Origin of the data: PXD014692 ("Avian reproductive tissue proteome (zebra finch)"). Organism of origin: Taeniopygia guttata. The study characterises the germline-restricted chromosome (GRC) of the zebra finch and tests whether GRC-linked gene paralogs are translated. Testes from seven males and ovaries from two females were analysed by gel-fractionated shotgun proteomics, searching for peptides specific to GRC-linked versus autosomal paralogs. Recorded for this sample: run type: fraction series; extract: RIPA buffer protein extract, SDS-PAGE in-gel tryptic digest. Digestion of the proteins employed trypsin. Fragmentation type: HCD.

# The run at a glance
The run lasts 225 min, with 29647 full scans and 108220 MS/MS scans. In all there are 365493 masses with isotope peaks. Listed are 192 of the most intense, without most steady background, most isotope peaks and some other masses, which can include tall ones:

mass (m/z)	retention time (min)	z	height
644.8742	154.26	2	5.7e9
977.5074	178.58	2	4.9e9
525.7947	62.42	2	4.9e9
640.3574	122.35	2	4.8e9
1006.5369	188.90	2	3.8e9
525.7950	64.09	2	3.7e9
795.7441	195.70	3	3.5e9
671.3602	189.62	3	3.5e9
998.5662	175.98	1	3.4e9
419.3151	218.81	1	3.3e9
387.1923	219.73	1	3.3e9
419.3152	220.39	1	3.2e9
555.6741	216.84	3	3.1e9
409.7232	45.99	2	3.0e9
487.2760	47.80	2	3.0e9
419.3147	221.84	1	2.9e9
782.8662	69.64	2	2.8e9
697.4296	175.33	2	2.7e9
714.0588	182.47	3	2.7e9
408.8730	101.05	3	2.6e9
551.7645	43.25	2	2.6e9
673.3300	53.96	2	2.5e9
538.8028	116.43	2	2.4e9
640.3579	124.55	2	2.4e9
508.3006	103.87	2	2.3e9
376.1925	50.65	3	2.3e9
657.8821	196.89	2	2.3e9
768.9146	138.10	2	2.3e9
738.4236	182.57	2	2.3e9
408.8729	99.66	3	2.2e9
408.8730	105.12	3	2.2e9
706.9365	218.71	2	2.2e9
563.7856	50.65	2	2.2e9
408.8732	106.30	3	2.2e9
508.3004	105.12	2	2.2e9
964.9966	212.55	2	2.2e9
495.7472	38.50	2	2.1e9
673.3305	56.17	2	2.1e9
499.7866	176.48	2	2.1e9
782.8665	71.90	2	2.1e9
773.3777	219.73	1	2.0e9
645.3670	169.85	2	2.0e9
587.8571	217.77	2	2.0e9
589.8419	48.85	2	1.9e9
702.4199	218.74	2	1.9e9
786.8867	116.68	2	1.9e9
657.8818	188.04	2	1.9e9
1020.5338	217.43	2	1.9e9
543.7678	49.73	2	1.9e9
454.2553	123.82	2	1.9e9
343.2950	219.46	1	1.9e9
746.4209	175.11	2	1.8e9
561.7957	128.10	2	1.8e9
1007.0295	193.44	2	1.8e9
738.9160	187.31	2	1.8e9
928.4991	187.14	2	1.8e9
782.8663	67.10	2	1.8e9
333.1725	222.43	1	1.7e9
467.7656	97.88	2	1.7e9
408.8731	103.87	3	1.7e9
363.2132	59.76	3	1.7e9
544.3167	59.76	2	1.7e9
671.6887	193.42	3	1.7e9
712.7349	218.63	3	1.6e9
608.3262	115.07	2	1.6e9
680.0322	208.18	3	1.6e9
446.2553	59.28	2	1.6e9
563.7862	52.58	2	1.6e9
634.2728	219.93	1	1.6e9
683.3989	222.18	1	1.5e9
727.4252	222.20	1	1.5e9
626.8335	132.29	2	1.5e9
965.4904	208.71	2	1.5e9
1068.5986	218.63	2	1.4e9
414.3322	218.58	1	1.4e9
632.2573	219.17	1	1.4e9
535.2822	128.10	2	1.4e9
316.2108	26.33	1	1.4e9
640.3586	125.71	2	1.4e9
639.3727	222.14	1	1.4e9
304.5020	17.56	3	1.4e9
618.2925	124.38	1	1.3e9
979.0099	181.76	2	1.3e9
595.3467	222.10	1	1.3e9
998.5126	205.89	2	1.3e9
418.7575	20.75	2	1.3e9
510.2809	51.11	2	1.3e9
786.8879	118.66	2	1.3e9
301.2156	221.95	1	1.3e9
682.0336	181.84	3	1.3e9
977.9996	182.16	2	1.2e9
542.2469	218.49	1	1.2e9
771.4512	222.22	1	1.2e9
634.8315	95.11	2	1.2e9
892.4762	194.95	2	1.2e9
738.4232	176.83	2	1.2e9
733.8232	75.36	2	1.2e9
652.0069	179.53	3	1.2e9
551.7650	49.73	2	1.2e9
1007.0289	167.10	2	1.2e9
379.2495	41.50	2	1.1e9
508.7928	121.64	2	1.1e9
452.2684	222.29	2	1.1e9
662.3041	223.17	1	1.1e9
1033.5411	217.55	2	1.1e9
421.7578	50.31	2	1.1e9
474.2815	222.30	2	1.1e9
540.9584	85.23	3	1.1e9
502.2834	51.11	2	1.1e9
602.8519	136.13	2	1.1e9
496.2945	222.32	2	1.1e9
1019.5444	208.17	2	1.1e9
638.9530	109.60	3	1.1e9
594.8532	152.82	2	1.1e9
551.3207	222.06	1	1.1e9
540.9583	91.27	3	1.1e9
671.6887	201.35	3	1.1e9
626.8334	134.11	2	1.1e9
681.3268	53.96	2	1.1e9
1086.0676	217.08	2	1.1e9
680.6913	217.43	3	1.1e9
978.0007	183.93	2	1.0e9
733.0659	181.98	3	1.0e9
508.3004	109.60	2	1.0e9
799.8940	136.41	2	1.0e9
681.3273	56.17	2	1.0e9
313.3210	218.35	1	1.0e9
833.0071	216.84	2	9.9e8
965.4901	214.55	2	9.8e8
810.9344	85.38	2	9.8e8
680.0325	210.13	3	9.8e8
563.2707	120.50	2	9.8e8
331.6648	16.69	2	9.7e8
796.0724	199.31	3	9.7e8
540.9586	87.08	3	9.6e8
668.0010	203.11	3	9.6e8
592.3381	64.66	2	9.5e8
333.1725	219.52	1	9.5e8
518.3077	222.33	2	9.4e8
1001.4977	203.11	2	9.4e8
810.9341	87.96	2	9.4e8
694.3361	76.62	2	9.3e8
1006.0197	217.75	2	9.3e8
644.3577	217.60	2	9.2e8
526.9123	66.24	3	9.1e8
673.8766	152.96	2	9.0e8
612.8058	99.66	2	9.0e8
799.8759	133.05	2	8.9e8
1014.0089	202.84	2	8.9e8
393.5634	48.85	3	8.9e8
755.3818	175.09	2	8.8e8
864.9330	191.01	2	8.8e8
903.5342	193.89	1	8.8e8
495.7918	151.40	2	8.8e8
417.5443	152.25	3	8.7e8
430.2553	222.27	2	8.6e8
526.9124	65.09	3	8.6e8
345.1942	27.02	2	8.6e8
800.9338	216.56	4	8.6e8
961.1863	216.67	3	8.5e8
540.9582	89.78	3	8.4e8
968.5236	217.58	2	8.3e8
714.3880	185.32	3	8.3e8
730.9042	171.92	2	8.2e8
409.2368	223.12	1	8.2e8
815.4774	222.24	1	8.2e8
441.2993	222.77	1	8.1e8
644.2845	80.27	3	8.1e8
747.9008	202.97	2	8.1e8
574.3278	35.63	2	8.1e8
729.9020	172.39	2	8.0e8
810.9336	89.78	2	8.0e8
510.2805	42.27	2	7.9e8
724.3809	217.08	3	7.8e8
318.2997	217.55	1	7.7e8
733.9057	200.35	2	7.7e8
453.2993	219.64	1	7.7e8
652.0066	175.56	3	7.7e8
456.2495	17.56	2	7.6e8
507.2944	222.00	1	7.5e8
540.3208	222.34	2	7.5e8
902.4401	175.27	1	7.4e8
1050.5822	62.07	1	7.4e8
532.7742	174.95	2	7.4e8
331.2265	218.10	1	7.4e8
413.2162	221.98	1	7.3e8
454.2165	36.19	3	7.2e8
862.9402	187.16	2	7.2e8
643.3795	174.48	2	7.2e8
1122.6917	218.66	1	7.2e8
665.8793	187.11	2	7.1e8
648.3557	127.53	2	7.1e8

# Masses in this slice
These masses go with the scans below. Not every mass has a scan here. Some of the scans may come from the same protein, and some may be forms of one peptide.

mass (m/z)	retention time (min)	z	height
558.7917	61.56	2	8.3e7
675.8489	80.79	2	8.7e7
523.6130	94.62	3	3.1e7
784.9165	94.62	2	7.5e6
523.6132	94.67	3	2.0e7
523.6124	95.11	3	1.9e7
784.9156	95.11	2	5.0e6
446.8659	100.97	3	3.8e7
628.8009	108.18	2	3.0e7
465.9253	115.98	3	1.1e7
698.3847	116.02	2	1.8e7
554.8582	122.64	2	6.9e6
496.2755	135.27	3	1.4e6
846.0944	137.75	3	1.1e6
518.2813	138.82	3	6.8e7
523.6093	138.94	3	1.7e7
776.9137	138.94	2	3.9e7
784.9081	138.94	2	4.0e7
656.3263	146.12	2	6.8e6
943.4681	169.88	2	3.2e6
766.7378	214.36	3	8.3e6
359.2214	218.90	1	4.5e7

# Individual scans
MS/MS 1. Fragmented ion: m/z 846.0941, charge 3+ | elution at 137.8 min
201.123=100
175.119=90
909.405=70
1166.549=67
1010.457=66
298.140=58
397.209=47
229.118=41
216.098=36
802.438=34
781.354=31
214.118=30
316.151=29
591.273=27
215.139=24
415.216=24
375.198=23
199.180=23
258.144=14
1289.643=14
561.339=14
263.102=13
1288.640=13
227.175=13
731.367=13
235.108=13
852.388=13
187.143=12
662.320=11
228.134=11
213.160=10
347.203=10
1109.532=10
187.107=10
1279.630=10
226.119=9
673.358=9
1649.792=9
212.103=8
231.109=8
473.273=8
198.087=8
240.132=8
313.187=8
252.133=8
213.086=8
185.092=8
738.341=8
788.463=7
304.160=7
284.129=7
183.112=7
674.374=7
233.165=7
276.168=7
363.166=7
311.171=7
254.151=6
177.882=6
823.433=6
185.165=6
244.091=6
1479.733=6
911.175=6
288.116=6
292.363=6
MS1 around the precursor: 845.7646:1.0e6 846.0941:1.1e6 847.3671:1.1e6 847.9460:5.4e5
Proposed peptide: DISVINDKPATTIGVTGNFTDAER picked at isotope +2
Conf.: 60%
Runners-up: DISVIN[+0.9840]DKPATTIGVTGNFTDAER picked at isotope +1, 40%
The 1 Da shift has two readings: isotope or deamidation.
Source protein: Kinesin-like protein (KIF5B, H0YRX2)
Peak identities for the leading candidate:
201.123 a2
175.119 y1
909.405 y8
1166.549 y11
1010.457 y9
298.140 b3-H2O
397.209 b4-H2O
229.118 b2
316.151 b3
591.273 y5
215.139 int TI
415.216 b4
375.198 y3
258.144 int GVT
852.388 y7
187.143 int TI-CO
228.134 int IN
213.160 int VI
1109.532 y10
187.107 int SV
1279.630 y12
1649.792 y16
240.132 int GVT-H2O
738.341 y6
304.160 y2
363.166 int NFT
185.165 int VI-CO
288.116 int TDA

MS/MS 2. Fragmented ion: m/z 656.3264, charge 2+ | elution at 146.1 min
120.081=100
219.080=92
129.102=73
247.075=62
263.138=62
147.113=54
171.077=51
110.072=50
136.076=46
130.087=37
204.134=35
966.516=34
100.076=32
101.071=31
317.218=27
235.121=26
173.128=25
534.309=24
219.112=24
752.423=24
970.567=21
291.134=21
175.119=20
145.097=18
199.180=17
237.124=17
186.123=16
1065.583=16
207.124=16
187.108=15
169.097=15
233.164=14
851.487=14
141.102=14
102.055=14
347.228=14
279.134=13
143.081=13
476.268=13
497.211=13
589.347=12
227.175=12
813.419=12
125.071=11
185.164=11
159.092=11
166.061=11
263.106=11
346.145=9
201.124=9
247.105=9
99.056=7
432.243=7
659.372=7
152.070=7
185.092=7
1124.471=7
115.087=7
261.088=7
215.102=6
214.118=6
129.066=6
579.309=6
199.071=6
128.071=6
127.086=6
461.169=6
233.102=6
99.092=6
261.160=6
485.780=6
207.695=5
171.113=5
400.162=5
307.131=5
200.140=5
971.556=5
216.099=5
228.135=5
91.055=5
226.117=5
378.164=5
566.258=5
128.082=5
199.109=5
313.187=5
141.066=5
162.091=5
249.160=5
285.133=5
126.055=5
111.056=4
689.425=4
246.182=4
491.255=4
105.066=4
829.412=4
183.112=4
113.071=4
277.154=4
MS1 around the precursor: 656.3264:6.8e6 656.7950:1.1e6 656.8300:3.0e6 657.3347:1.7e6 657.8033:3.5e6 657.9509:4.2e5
Proposed peptide: DMVDVYLETVK
Conf.: 99%
Source protein: Apolipoprotein A-I (APOA1, B5G356)
Peak identities:
219.080 a2
129.102 y1-H2O
247.075 b2
147.113 y1
136.076 Y immonium
130.087 y1-NH3
966.516 y8
752.423 y6
1065.583 y9
851.487 y7
102.055 E immonium
347.228 y3
476.268 y4
589.347 y5
346.145 b3
461.169 b4
378.164 int DVY
246.182 y2

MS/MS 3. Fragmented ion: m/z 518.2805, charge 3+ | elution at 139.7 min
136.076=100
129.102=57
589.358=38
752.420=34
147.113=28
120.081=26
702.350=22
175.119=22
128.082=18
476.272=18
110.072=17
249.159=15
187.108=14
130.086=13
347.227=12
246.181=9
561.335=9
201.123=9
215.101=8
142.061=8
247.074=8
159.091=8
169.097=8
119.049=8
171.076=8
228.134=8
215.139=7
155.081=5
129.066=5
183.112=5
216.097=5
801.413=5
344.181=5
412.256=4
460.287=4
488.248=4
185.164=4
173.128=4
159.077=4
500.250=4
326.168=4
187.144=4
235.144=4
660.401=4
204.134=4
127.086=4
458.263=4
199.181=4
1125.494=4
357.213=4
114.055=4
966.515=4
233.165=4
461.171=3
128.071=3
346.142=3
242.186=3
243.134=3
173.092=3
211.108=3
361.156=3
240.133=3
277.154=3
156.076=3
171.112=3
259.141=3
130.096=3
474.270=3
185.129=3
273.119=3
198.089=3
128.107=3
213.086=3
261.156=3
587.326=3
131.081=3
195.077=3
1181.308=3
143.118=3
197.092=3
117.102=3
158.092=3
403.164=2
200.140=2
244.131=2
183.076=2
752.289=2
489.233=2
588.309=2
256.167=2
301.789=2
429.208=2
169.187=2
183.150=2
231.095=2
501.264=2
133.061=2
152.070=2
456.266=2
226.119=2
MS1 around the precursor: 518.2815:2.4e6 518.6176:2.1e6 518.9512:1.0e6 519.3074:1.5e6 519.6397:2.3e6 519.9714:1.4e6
Relative to scan 2, this peptide measures about 241.18 Da heavier. Recurring here: that scan's y1, y2, y3, y4, y5, y6 and y8. Shifted by that mass: that scan's b3 to 587.326 (b5 here), b4 to 702.350 (b6 here).
Proposed peptide: LKDMVDVYLETVK
Conf.: 99%
Source protein: Apolipoprotein A-I (APOA1, B5G356)
Peak identities:
136.076 Y immonium
129.102 y1-H2O
589.358 y5
752.420 y6
147.113 y1
702.350 b6
476.272 y4
130.086 y1-NH3
347.227 y3
246.181 y2
801.413 b7
344.181 int LET
458.263 y4-H2O
357.213 b3
966.515 y8
461.171 int DMVD
346.142 int DMV
242.186 b2
587.326 b5

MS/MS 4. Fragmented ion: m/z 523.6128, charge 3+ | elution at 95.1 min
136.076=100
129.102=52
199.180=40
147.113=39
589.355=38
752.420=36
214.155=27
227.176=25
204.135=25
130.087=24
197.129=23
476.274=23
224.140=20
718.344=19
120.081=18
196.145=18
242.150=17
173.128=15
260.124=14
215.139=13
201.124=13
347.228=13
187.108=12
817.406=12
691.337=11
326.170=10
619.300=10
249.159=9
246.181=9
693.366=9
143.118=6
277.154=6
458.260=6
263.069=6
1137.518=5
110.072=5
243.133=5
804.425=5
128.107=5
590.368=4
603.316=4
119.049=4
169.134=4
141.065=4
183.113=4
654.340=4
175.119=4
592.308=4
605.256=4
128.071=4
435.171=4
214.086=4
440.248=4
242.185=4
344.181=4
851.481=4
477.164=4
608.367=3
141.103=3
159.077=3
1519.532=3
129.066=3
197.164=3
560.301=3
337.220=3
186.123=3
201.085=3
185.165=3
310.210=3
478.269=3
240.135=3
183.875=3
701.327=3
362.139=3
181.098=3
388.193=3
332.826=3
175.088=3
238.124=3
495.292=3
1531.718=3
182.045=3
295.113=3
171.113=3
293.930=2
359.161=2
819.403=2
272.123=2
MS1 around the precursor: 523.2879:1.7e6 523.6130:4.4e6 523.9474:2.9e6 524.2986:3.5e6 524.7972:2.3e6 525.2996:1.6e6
Relative to scan 3, the neutral mass is about 16.00 Da heavier. Shared peaks include scan 3's b2, y1, y2, y3, y4, y5 and y6. Shifted by that mass: scan 3's b5 to 603.316, b6 to 718.344, b7 to 817.406.
Proposed peptide: LKDM[+15.9949]VDVYLETVK
Conf.: 99%
Source protein: Apolipoprotein A-I (APOA1, B5G356)
Peak identities:
136.076 Y immonium
129.102 y1-H2O
147.113 y1
589.355 y5
752.420 y6
130.087 y1-NH3
476.274 y4
718.344 b6
347.228 y3
817.406 b7
326.170 int LET-H2O
246.181 y2
458.260 y4-H2O
603.316 b5
440.248 b4-CH4SO
242.185 b2
344.181 int LET
851.481 y7
477.164 int DM[+15.9949]VD
362.139 int DM[+15.9949]V

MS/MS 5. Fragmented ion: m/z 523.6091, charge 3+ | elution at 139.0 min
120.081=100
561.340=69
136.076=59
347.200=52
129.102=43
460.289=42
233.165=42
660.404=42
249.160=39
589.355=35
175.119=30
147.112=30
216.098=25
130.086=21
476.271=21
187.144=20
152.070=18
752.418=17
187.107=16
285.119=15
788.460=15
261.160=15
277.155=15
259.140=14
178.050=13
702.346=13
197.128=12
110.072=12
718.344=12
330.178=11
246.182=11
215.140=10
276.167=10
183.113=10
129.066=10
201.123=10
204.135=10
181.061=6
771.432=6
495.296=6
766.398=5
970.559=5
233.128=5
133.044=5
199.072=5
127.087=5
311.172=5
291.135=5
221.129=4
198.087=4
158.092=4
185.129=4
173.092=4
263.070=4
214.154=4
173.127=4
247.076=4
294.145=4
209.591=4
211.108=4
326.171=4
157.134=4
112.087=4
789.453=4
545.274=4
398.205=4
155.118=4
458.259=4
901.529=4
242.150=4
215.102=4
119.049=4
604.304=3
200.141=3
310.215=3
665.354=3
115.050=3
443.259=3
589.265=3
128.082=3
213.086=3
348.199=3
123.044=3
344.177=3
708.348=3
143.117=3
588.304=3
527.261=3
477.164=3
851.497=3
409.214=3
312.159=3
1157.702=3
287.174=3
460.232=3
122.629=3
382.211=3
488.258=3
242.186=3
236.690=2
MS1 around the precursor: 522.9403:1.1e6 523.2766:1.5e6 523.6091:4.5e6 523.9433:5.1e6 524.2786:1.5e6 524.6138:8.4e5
The same precursor as scan 4, but 44 min later. Recurring here: scan 4's b2, b6, y1, y2, y4, y5 and y6.
Proposed peptide: LKDM[+15.9949]VDVYLETVK
Conf.: 90%
Source protein: Apolipoprotein A-I (APOA1, B5G356)
Peak identities:
136.076 Y immonium
129.102 y1-H2O
589.355 y5
147.112 y1
130.086 y1-NH3
476.271 y4
752.418 y6
718.344 b6
246.182 y2
458.259 y4-H2O
409.214 b7²⁺
242.186 b2

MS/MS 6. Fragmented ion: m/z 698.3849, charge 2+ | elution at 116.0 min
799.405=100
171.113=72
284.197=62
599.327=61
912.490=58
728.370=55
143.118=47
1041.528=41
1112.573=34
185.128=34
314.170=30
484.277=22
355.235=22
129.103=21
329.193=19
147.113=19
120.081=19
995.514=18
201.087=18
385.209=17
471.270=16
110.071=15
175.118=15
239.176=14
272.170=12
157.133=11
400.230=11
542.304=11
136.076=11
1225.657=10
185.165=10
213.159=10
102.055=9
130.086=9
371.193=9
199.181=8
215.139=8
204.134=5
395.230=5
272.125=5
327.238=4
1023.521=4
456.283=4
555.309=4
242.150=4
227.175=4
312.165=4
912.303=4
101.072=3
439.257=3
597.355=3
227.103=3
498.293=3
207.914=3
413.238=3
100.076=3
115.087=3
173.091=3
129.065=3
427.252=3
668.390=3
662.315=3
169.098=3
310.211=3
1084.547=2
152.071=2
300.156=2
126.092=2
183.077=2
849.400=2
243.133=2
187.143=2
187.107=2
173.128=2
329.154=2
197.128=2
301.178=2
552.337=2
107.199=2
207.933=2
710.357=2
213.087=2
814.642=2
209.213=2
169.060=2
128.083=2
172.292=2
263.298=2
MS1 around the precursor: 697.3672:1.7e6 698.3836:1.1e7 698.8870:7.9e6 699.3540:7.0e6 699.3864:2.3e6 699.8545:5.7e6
Proposed peptide: AVLAELAEGAAAGPR
Conf.: 99%
Source protein: Electron transfer flavoprotein subunit beta (ETFB, A0A674GEY5)
Peak identities:
799.405 y9
171.113 b2
284.197 b3
599.327 y7
912.490 y10
728.370 y8
143.118 a2
1041.528 y11
1112.573 y12
185.128 int LA
314.170 int LAE
484.277 b5
355.235 b4
329.193 y3
201.087 int AE
385.209 int AELA
471.270 y5
175.118 y1
272.170 y2
157.133 int LA-CO
400.230 y4
542.304 y6
1225.657 y13
185.165 int VL-CO
213.159 int VL
102.055 E immonium
371.193 int LAEG
215.139 int EL-CO
327.238 a4
1023.521 y11-H2O
456.283 a5
312.165 y3-NH3
101.072 int GA-CO
597.355 b6
413.238 int VLAE
173.091 int AE-CO
129.065 int GA
427.252 int LAEL
668.390 b7
183.077 int AE-H2O
243.133 int EL
710.357 y8-H2O

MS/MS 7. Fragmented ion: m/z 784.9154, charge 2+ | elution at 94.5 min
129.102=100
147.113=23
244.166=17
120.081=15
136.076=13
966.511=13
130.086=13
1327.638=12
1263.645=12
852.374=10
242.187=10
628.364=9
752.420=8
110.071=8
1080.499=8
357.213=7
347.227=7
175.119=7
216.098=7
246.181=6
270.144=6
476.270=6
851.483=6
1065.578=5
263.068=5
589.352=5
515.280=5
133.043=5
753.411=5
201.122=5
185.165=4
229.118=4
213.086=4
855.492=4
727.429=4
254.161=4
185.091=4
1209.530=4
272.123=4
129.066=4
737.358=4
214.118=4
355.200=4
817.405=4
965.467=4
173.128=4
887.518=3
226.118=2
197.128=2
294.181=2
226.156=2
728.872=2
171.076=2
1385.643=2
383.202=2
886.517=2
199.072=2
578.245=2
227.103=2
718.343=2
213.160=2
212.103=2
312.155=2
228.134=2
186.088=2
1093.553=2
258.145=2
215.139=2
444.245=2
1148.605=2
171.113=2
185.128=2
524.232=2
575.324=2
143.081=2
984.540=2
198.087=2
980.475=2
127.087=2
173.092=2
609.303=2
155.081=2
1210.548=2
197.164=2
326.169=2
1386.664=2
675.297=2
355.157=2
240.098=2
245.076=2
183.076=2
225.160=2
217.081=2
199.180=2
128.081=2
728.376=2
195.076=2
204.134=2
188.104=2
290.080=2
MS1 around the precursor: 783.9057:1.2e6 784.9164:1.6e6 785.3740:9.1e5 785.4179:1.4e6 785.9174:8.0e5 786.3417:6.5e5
Same neutral mass as scan 4, in a different charge state. Shared peaks include that scan's b7, y1, y2, y3, y4, y5, y6 and y7.
Proposed peptide: LKDM[+15.9949]VDVYLETVK
Conf.: 99%
Source protein: Apolipoprotein A-I (APOA1, B5G356)
Peak identities:
129.102 y1-H2O
147.113 y1
136.076 Y immonium
966.511 y8
130.086 y1-NH3
1327.638 y11
1263.645 y11-CH4SO
242.187 b2
752.420 y6
357.213 b3
347.227 y3
246.181 y2
476.270 y4
851.483 y7
1065.578 y9
589.352 y5
753.411 b7-CH4SO
817.405 b7
728.872 y12²⁺+i
718.343 b6
1093.553 b9
980.475 b8
225.160 b2-NH3
728.376 y12²⁺
Apparently also in the isolation window: RPEPEQDLDEC[+57.0215]EQVLAAEPK/3 at m/z 785.04, with y2 244.166, b2 254.161, b3 383.202, y4 444.245, y5 515.280, y6 628.364, y7 727.429, b6 737.358, y8 855.492, b8 965.467, y9 984.540, b9 1080.499, b10 1209.530

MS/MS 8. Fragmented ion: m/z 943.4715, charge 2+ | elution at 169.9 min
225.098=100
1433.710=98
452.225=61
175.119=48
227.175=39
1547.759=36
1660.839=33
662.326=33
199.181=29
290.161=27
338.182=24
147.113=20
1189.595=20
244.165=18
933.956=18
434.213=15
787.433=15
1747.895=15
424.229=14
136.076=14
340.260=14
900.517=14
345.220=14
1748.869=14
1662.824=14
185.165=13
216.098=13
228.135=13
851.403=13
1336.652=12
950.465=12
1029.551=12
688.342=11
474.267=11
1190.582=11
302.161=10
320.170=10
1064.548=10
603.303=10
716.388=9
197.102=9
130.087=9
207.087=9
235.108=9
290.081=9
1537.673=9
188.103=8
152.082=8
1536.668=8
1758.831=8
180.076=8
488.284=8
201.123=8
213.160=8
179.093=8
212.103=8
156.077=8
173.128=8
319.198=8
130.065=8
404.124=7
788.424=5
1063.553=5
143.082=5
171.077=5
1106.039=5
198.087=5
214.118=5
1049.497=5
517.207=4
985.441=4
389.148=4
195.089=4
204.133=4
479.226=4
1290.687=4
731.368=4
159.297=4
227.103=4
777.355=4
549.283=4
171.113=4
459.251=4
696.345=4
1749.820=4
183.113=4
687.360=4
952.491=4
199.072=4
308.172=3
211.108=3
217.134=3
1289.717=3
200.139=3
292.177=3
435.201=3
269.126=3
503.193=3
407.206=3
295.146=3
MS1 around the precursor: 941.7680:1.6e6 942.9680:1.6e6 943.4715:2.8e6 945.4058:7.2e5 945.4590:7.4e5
Proposed peptide: HSLNPFC[+57.0215]EIALEEAVR picked at isotope +1
Conf.: 99%
Source protein: Electron transfer flavoprotein subunit beta (ETFB, A0A674GEY5)
Peak identities:
225.098 b2
1433.710 y12
452.225 b4
175.119 y1
1547.759 y13
1660.839 y14
338.182 b3
1189.595 y10
933.956 precursor-H2O²⁺
434.213 b4-H2O
787.433 y7
424.229 a4
900.517 y8
345.220 y3
228.135 int LN
1336.652 y11
1029.551 y9
474.267 y4
320.170 b3-H2O
603.303 y5
716.388 y6
197.102 a2
207.087 b2-H2O
290.081 int C[+57.0215]E
201.123 int SL
212.103 int NP
173.128 int SL-CO
549.283 b5
171.113 int AV
696.345 b6
183.113 int SL-H2O
200.139 int LN-CO
435.201 b4-NH3

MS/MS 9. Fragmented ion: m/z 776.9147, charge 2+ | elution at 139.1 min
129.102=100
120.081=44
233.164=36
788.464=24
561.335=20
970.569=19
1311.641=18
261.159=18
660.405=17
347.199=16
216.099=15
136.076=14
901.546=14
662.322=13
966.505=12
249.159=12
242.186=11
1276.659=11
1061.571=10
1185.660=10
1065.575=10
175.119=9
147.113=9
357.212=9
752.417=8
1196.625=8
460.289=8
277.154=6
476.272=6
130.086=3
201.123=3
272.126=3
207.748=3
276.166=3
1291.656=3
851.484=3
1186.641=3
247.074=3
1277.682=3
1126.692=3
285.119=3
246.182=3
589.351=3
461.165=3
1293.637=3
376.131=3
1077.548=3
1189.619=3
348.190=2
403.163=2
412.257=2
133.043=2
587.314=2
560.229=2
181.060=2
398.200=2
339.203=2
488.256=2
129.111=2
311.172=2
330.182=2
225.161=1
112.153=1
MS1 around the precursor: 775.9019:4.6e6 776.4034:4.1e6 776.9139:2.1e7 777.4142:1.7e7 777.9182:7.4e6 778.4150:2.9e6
Same neutral mass as scan 3, in a different charge state. Recurring here: that scan's b3, b5, y1, y2, y4, y5, y6 and y8.
Proposed peptide: LKDMVDVYLETVK
Conf.: 99%
Source protein: Apolipoprotein A-I (APOA1, B5G356)
Peak identities:
129.102 y1-H2O
1311.641 y11
136.076 Y immonium
966.505 y8
242.186 b2
1065.575 y9
147.113 y1
357.212 b3
752.417 y6
1196.625 y10
476.272 y4
130.086 y1-NH3
851.484 y7
246.182 y2
589.351 y5
1293.637 y11-H2O
1077.548 b9
587.314 b5
339.203 b3-H2O
488.256 b4
225.161 b2-NH3

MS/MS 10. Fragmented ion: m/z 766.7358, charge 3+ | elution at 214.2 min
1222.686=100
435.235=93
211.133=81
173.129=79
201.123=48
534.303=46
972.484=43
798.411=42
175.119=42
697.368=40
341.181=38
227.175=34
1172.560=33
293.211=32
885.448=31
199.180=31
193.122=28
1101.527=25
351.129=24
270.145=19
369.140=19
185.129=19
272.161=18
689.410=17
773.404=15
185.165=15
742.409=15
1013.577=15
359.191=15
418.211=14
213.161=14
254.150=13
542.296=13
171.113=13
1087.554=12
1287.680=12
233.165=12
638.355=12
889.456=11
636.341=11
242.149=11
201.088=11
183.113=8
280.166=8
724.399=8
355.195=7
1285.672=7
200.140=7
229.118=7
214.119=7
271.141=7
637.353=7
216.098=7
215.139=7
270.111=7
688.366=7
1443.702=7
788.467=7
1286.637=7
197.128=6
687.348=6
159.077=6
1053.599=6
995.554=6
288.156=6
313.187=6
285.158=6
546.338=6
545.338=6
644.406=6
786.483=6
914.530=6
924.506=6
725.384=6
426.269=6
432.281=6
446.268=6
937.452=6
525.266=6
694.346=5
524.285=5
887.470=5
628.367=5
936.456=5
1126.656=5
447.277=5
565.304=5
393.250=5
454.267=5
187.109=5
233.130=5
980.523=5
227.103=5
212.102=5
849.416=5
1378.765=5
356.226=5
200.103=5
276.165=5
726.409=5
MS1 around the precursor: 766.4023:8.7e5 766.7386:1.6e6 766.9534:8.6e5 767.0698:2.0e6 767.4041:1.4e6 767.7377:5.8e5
Proposed peptide: SLSALGNVISALAESSTYVPYR
Conf.: 99%
Source protein: Kinesin-like protein (KIF5B, H0YRX2)
Peak identities:
435.235 y3
173.129 a2
201.123 b2
534.303 y4
972.484 y8
798.411 y6
175.119 y1
697.368 y5
341.181 b4-H2O
1172.560 y10
885.448 y7
1101.527 y9
270.145 b3-H2O
185.129 int AL
272.161 int LSA
185.165 int VI-CO
742.409 b8
1013.577 b11
359.191 b4
418.211 y3-NH3
213.161 int VI
254.150 int LSA-H2O
171.113 int LG
242.149 int ALG
201.088 int AE
183.113 b2-H2O
724.399 b8-H2O
214.119 int NV
271.141 int GNV
1443.702 y13
197.128 int VP
159.077 int SA
995.554 b11-H2O
288.156 b3
285.158 int LGN
924.506 b10-H2O
725.384 b8-NH3
1126.656 b12
454.267 b5-H2O

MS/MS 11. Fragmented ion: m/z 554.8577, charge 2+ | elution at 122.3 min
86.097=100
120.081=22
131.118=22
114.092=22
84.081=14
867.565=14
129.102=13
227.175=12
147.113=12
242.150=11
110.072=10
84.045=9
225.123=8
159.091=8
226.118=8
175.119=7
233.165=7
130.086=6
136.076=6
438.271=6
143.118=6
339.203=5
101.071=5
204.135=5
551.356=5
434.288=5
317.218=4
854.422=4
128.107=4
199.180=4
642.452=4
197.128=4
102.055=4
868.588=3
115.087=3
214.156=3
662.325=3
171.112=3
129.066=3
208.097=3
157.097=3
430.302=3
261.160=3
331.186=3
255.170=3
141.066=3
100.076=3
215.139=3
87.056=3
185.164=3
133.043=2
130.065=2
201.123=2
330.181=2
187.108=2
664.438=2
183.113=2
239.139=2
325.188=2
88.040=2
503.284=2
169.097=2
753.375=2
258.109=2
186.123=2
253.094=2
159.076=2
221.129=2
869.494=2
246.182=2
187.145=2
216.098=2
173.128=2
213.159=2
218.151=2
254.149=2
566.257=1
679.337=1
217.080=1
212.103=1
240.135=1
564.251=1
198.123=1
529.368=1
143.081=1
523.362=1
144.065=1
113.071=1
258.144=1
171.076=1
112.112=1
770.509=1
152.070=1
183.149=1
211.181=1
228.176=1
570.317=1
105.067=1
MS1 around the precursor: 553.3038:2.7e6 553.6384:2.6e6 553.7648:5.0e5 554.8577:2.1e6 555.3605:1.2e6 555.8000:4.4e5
Proposed peptide: LQPQLVLLGK
Conf.: 99%
Source protein: Electron transfer flavoprotein subunit beta (ETFB, A0A674GEY5)
Peak identities:
86.097 L/I immonium
84.081 K-NH3 immonium
867.565 y8
129.102 y1-H2O
147.113 y1
242.150 b2
84.045 Q-NH3 immonium
225.123 b2-NH3
130.086 y1-NH3
438.271 int PQLV
339.203 b3
101.071 Q immonium
204.135 y2
551.356 int PQLVL
434.288 y8²⁺
317.218 y3
642.452 y6
214.156 a2
430.302 y4
187.108 y2-NH3
664.438 int PQLVLL
186.123 y2-H2O
529.368 y5
770.509 y7

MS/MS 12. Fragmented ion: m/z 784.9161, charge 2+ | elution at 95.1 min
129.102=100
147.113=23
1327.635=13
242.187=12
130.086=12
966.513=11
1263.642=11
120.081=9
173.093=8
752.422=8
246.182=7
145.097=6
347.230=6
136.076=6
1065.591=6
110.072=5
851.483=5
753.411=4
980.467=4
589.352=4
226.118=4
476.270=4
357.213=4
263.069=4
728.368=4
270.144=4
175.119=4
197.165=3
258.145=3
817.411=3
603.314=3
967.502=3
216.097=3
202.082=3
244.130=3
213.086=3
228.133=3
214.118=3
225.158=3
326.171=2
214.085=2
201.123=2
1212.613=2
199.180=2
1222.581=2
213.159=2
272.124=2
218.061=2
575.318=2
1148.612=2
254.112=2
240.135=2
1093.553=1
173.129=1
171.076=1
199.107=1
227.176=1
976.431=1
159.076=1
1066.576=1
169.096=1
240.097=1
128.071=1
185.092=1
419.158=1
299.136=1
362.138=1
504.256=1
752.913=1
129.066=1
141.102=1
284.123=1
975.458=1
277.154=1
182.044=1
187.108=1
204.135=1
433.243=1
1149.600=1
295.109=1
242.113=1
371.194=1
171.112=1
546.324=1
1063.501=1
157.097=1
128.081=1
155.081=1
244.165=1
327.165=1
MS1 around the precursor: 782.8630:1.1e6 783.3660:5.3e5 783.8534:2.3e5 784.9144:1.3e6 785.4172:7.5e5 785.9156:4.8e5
The same neutral mass as scan 4, at another charge and at about the same time. Recurring here: that scan's b7, y1, y2, y3, y4, y5, y6 and y7.
Proposed peptide: LKDM[+15.9949]VDVYLETVK
Conf.: 99%
Source protein: Apolipoprotein A-I (APOA1, B5G356)
Peak identities:
129.102 y1-H2O
147.113 y1
1327.635 y11
242.187 b2
130.086 y1-NH3
966.513 y8
1263.642 y11-CH4SO
752.422 y6
246.182 y2
347.230 y3
136.076 Y immonium
1065.591 y9
851.483 y7
753.411 b7-CH4SO
980.467 b8
589.352 y5
476.270 y4
357.213 b3
728.368 y12²⁺
817.411 b7
603.314 b5
225.158 b2-NH3
1212.613 y10
1222.581 b10
575.318 a5
1148.612 y10-CH4SO
1093.553 b9
362.138 int DM[+15.9949]V
504.256 b4
752.913 precursor-CH4SO²⁺

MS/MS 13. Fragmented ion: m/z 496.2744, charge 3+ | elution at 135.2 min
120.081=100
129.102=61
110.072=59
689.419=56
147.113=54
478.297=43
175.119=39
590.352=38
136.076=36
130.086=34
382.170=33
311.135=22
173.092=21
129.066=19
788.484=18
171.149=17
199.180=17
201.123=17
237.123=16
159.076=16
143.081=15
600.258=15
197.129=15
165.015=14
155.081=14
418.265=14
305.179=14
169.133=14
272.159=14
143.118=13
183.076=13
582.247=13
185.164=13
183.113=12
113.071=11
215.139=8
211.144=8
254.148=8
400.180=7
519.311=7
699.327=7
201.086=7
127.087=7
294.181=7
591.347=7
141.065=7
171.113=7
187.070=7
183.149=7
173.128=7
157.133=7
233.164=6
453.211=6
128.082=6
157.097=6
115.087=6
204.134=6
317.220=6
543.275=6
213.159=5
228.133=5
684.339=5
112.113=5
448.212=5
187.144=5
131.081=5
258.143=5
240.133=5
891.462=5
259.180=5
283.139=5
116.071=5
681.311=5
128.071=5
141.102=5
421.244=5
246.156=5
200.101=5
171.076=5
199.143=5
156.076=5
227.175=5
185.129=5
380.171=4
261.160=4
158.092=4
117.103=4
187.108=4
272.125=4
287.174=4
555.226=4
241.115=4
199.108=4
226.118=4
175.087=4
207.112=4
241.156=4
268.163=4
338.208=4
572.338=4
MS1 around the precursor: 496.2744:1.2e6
Proposed peptide: EAGAAAEVVVATLGTK
Conf.: 99%
Source protein: Electron transfer flavoprotein subunit beta (ETFB, A0A674GEY5)
Peak identities:
129.102 y1-H2O
689.419 y7
147.113 y1
590.352 y6
130.086 y1-NH3
382.170 b5-H2O
311.135 b4-H2O
173.092 a2
788.484 y8
201.123 y4-NH3²⁺
600.258 b7
418.265 y4
305.179 y3
272.159 int VAT
183.076 b2-H2O
582.247 b7-H2O
254.148 int VAT-H2O
400.180 b5
519.311 y5
699.327 b8
201.086 b2
453.211 b6-H2O
116.071 y2-NH3²⁺
681.311 b8-H2O
200.101 int AGA
272.125 int AAE
287.174 y3-H2O
572.338 y6-H2O

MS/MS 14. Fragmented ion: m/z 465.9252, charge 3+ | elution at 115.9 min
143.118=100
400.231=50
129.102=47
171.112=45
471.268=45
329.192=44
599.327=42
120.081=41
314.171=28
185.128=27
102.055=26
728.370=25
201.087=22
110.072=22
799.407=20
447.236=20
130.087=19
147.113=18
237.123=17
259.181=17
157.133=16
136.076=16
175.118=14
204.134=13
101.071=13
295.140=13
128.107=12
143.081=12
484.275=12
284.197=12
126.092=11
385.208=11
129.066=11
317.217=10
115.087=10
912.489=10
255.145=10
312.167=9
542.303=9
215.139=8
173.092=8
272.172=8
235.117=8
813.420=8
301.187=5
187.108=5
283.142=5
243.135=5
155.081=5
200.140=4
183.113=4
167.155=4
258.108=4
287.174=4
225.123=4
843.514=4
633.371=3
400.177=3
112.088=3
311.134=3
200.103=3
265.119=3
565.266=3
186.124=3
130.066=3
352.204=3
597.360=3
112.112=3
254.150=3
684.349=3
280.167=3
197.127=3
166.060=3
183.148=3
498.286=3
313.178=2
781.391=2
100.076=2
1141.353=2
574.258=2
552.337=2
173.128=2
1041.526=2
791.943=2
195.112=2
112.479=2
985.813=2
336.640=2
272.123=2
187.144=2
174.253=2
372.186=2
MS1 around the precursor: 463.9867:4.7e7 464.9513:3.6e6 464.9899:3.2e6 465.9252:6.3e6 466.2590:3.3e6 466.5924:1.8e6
The same neutral mass as scan 6, in a different charge state and at about the same time. Recurring here: that scan's y4, y5, y6, y7, y8, y9, y10 and y11.
Proposed peptide: AVLAELAEGAAAGPR
Conf.: 99%
Source protein: Electron transfer flavoprotein subunit beta (ETFB, A0A674GEY5)
Peak identities:
143.118 a2
400.231 y4
171.112 b2
471.268 y5
329.192 y3
599.327 y7
314.171 int LAE
185.128 int LA
102.055 E immonium
728.370 y8
201.087 int AE
799.407 y9
157.133 int LA-CO
175.118 y1
101.071 int GA-CO
143.081 int AA
484.275 b5
284.197 b3
385.208 int AELA
129.066 int GA
115.087 int AA-CO
912.489 y10
255.145 y2-NH3
312.167 y3-NH3
542.303 y6
215.139 int EL-CO
173.092 int AE-CO
272.172 y2
243.135 int EL
155.081 int GP
258.108 int AEG
225.123 int EL-H2O
112.088 R-NH3 immonium
200.103 int GAA
597.360 b6
781.391 y9-H2O
1041.526 y11

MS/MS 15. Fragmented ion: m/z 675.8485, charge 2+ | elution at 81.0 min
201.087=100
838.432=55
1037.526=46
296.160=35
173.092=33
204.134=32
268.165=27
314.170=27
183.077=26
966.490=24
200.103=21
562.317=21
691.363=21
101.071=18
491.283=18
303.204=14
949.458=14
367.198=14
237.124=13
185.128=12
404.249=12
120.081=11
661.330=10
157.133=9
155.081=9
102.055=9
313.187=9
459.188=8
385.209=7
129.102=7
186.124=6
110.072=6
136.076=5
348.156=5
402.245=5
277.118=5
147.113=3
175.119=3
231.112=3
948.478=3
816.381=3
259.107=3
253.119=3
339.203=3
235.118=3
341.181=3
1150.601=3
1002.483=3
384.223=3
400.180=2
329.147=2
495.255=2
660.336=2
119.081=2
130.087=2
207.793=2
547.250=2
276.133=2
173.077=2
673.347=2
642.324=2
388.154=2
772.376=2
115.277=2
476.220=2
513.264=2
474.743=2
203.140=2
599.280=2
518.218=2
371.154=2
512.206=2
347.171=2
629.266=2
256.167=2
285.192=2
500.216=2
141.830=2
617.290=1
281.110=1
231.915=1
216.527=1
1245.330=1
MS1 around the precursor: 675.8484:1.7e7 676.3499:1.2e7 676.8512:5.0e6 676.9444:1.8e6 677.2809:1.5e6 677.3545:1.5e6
Proposed peptide: EAIAQFEASTVGK
Conf.: 99%
Source protein: Apolipoprotein A-I (APOA1, B5G356)
Peak identities:
201.087 b2
838.432 y8
1037.526 y10
296.160 b3-H2O
173.092 a2
204.134 y2
314.170 b3
183.077 b2-H2O
966.490 y9
200.103 int AQ
562.317 y6
691.363 y7
101.071 Q immonium
491.283 y5
303.204 y3
949.458 y9-NH3
367.198 b4-H2O
185.128 int AI
404.249 y4
120.081 F immonium
157.133 int AI-CO
102.055 a1
313.187 int IAQ
385.209 b4
129.102 y1-H2O
186.124 y2-H2O
348.156 int FEA
277.118 int FE
147.113 y1
948.478 y9-H2O
259.107 int FE-H2O
1150.601 y11
384.223 int AIAQ
495.255 b5-H2O
660.336 b6
130.087 y1-NH3
276.133 int QF
673.347 y7-H2O
642.324 b6-H2O
513.264 b5
474.743 y9-H2O²⁺
347.171 int AQF
256.167 int AIA
285.192 y3-H2O

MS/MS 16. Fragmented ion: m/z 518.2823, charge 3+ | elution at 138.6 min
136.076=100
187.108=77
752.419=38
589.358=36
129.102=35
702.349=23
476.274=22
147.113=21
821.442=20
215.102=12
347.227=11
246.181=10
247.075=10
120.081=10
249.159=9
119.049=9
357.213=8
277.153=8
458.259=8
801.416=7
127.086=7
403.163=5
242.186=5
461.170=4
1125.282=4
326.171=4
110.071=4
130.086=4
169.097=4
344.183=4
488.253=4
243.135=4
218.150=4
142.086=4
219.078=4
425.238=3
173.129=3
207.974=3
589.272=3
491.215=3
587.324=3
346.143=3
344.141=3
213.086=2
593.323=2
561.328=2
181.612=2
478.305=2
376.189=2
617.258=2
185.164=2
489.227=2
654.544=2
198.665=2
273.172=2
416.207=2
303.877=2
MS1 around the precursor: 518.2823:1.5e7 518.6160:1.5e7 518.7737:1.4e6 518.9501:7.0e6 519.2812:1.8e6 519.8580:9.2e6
The same precursor as scan 3. Recurring here: scan 3's b6, b7, y1, y2, y3, y4, y5 and y6.
Proposed peptide: LKDMVDVYLETVK
Conf.: 99%
Source protein: Apolipoprotein A-I (APOA1, B5G356)
Peak identities:
136.076 Y immonium
187.108 int VD-CO
752.419 y6
589.358 y5
129.102 y1-H2O
702.349 b6
476.274 y4
147.113 y1
215.102 int VD
347.227 y3
246.181 y2
247.075 int DM
249.159 int YL-CO
357.213 b3
277.153 int YL
458.259 y4-H2O
801.416 b7
242.186 b2
461.170 int DMVD
326.171 int LET-H2O
130.086 y1-NH3
344.183 int LET
488.253 b4
243.135 int LE
219.078 int DM-CO
587.324 b5
346.143 int DMV

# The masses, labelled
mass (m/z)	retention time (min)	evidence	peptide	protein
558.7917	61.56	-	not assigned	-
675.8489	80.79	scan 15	EAIAQFEASTVGK	APOA1
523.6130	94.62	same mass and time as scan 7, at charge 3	LKDM[+15.9949]VDVYLETVK	APOA1
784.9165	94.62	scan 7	LKDM[+15.9949]VDVYLETVK	APOA1
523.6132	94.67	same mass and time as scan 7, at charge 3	LKDM[+15.9949]VDVYLETVK	APOA1
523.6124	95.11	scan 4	LKDM[+15.9949]VDVYLETVK	APOA1
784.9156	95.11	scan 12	LKDM[+15.9949]VDVYLETVK	APOA1
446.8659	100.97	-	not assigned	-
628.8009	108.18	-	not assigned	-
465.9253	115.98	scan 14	AVLAELAEGAAAGPR	ETFB
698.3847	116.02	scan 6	AVLAELAEGAAAGPR	ETFB
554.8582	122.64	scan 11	LQPQLVLLGK	ETFB
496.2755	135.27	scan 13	EAGAAAEVVVATLGTK	ETFB
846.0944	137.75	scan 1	DISVINDKPATTIGVTGNFTDAER picked at isotope +2 (uncertain)	KIF5B
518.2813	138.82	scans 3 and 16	LKDMVDVYLETVK	APOA1
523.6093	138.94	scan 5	LKDM[+15.9949]VDVYLETVK	APOA1
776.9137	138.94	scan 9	LKDMVDVYLETVK	APOA1
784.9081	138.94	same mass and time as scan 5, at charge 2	LKDM[+15.9949]VDVYLETVK	APOA1
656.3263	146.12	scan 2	DMVDVYLETVK	APOA1
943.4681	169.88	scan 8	HSLNPFC[+57.0215]EIALEEAVR picked at isotope +1	ETFB
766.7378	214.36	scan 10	SLSALGNVISALAESSTYVPYR	KIF5B
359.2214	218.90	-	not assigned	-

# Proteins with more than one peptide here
- Scans 1 and 10: 2 peptides of Kinesin-like protein (KIF5B, H0YRX2). These scans cover residues 257-278 and 395-418 of its 965 residues.
- Scans 2, 3, 4, 5, 7, 9, 12, 15 and 16: 3 peptides of Apolipoprotein A-I (APOA1, B5G356). These scans cover residues 34-46 and 51-63 of its 264 residues.
- Scans 6, 8, 11, 13 and 14: 4 peptides of Electron transfer flavoprotein subunit beta (ETFB, A0A674GEY5). These scans cover residues 36-51, 54-69, 86-100 and 113-122 of its 254 residues.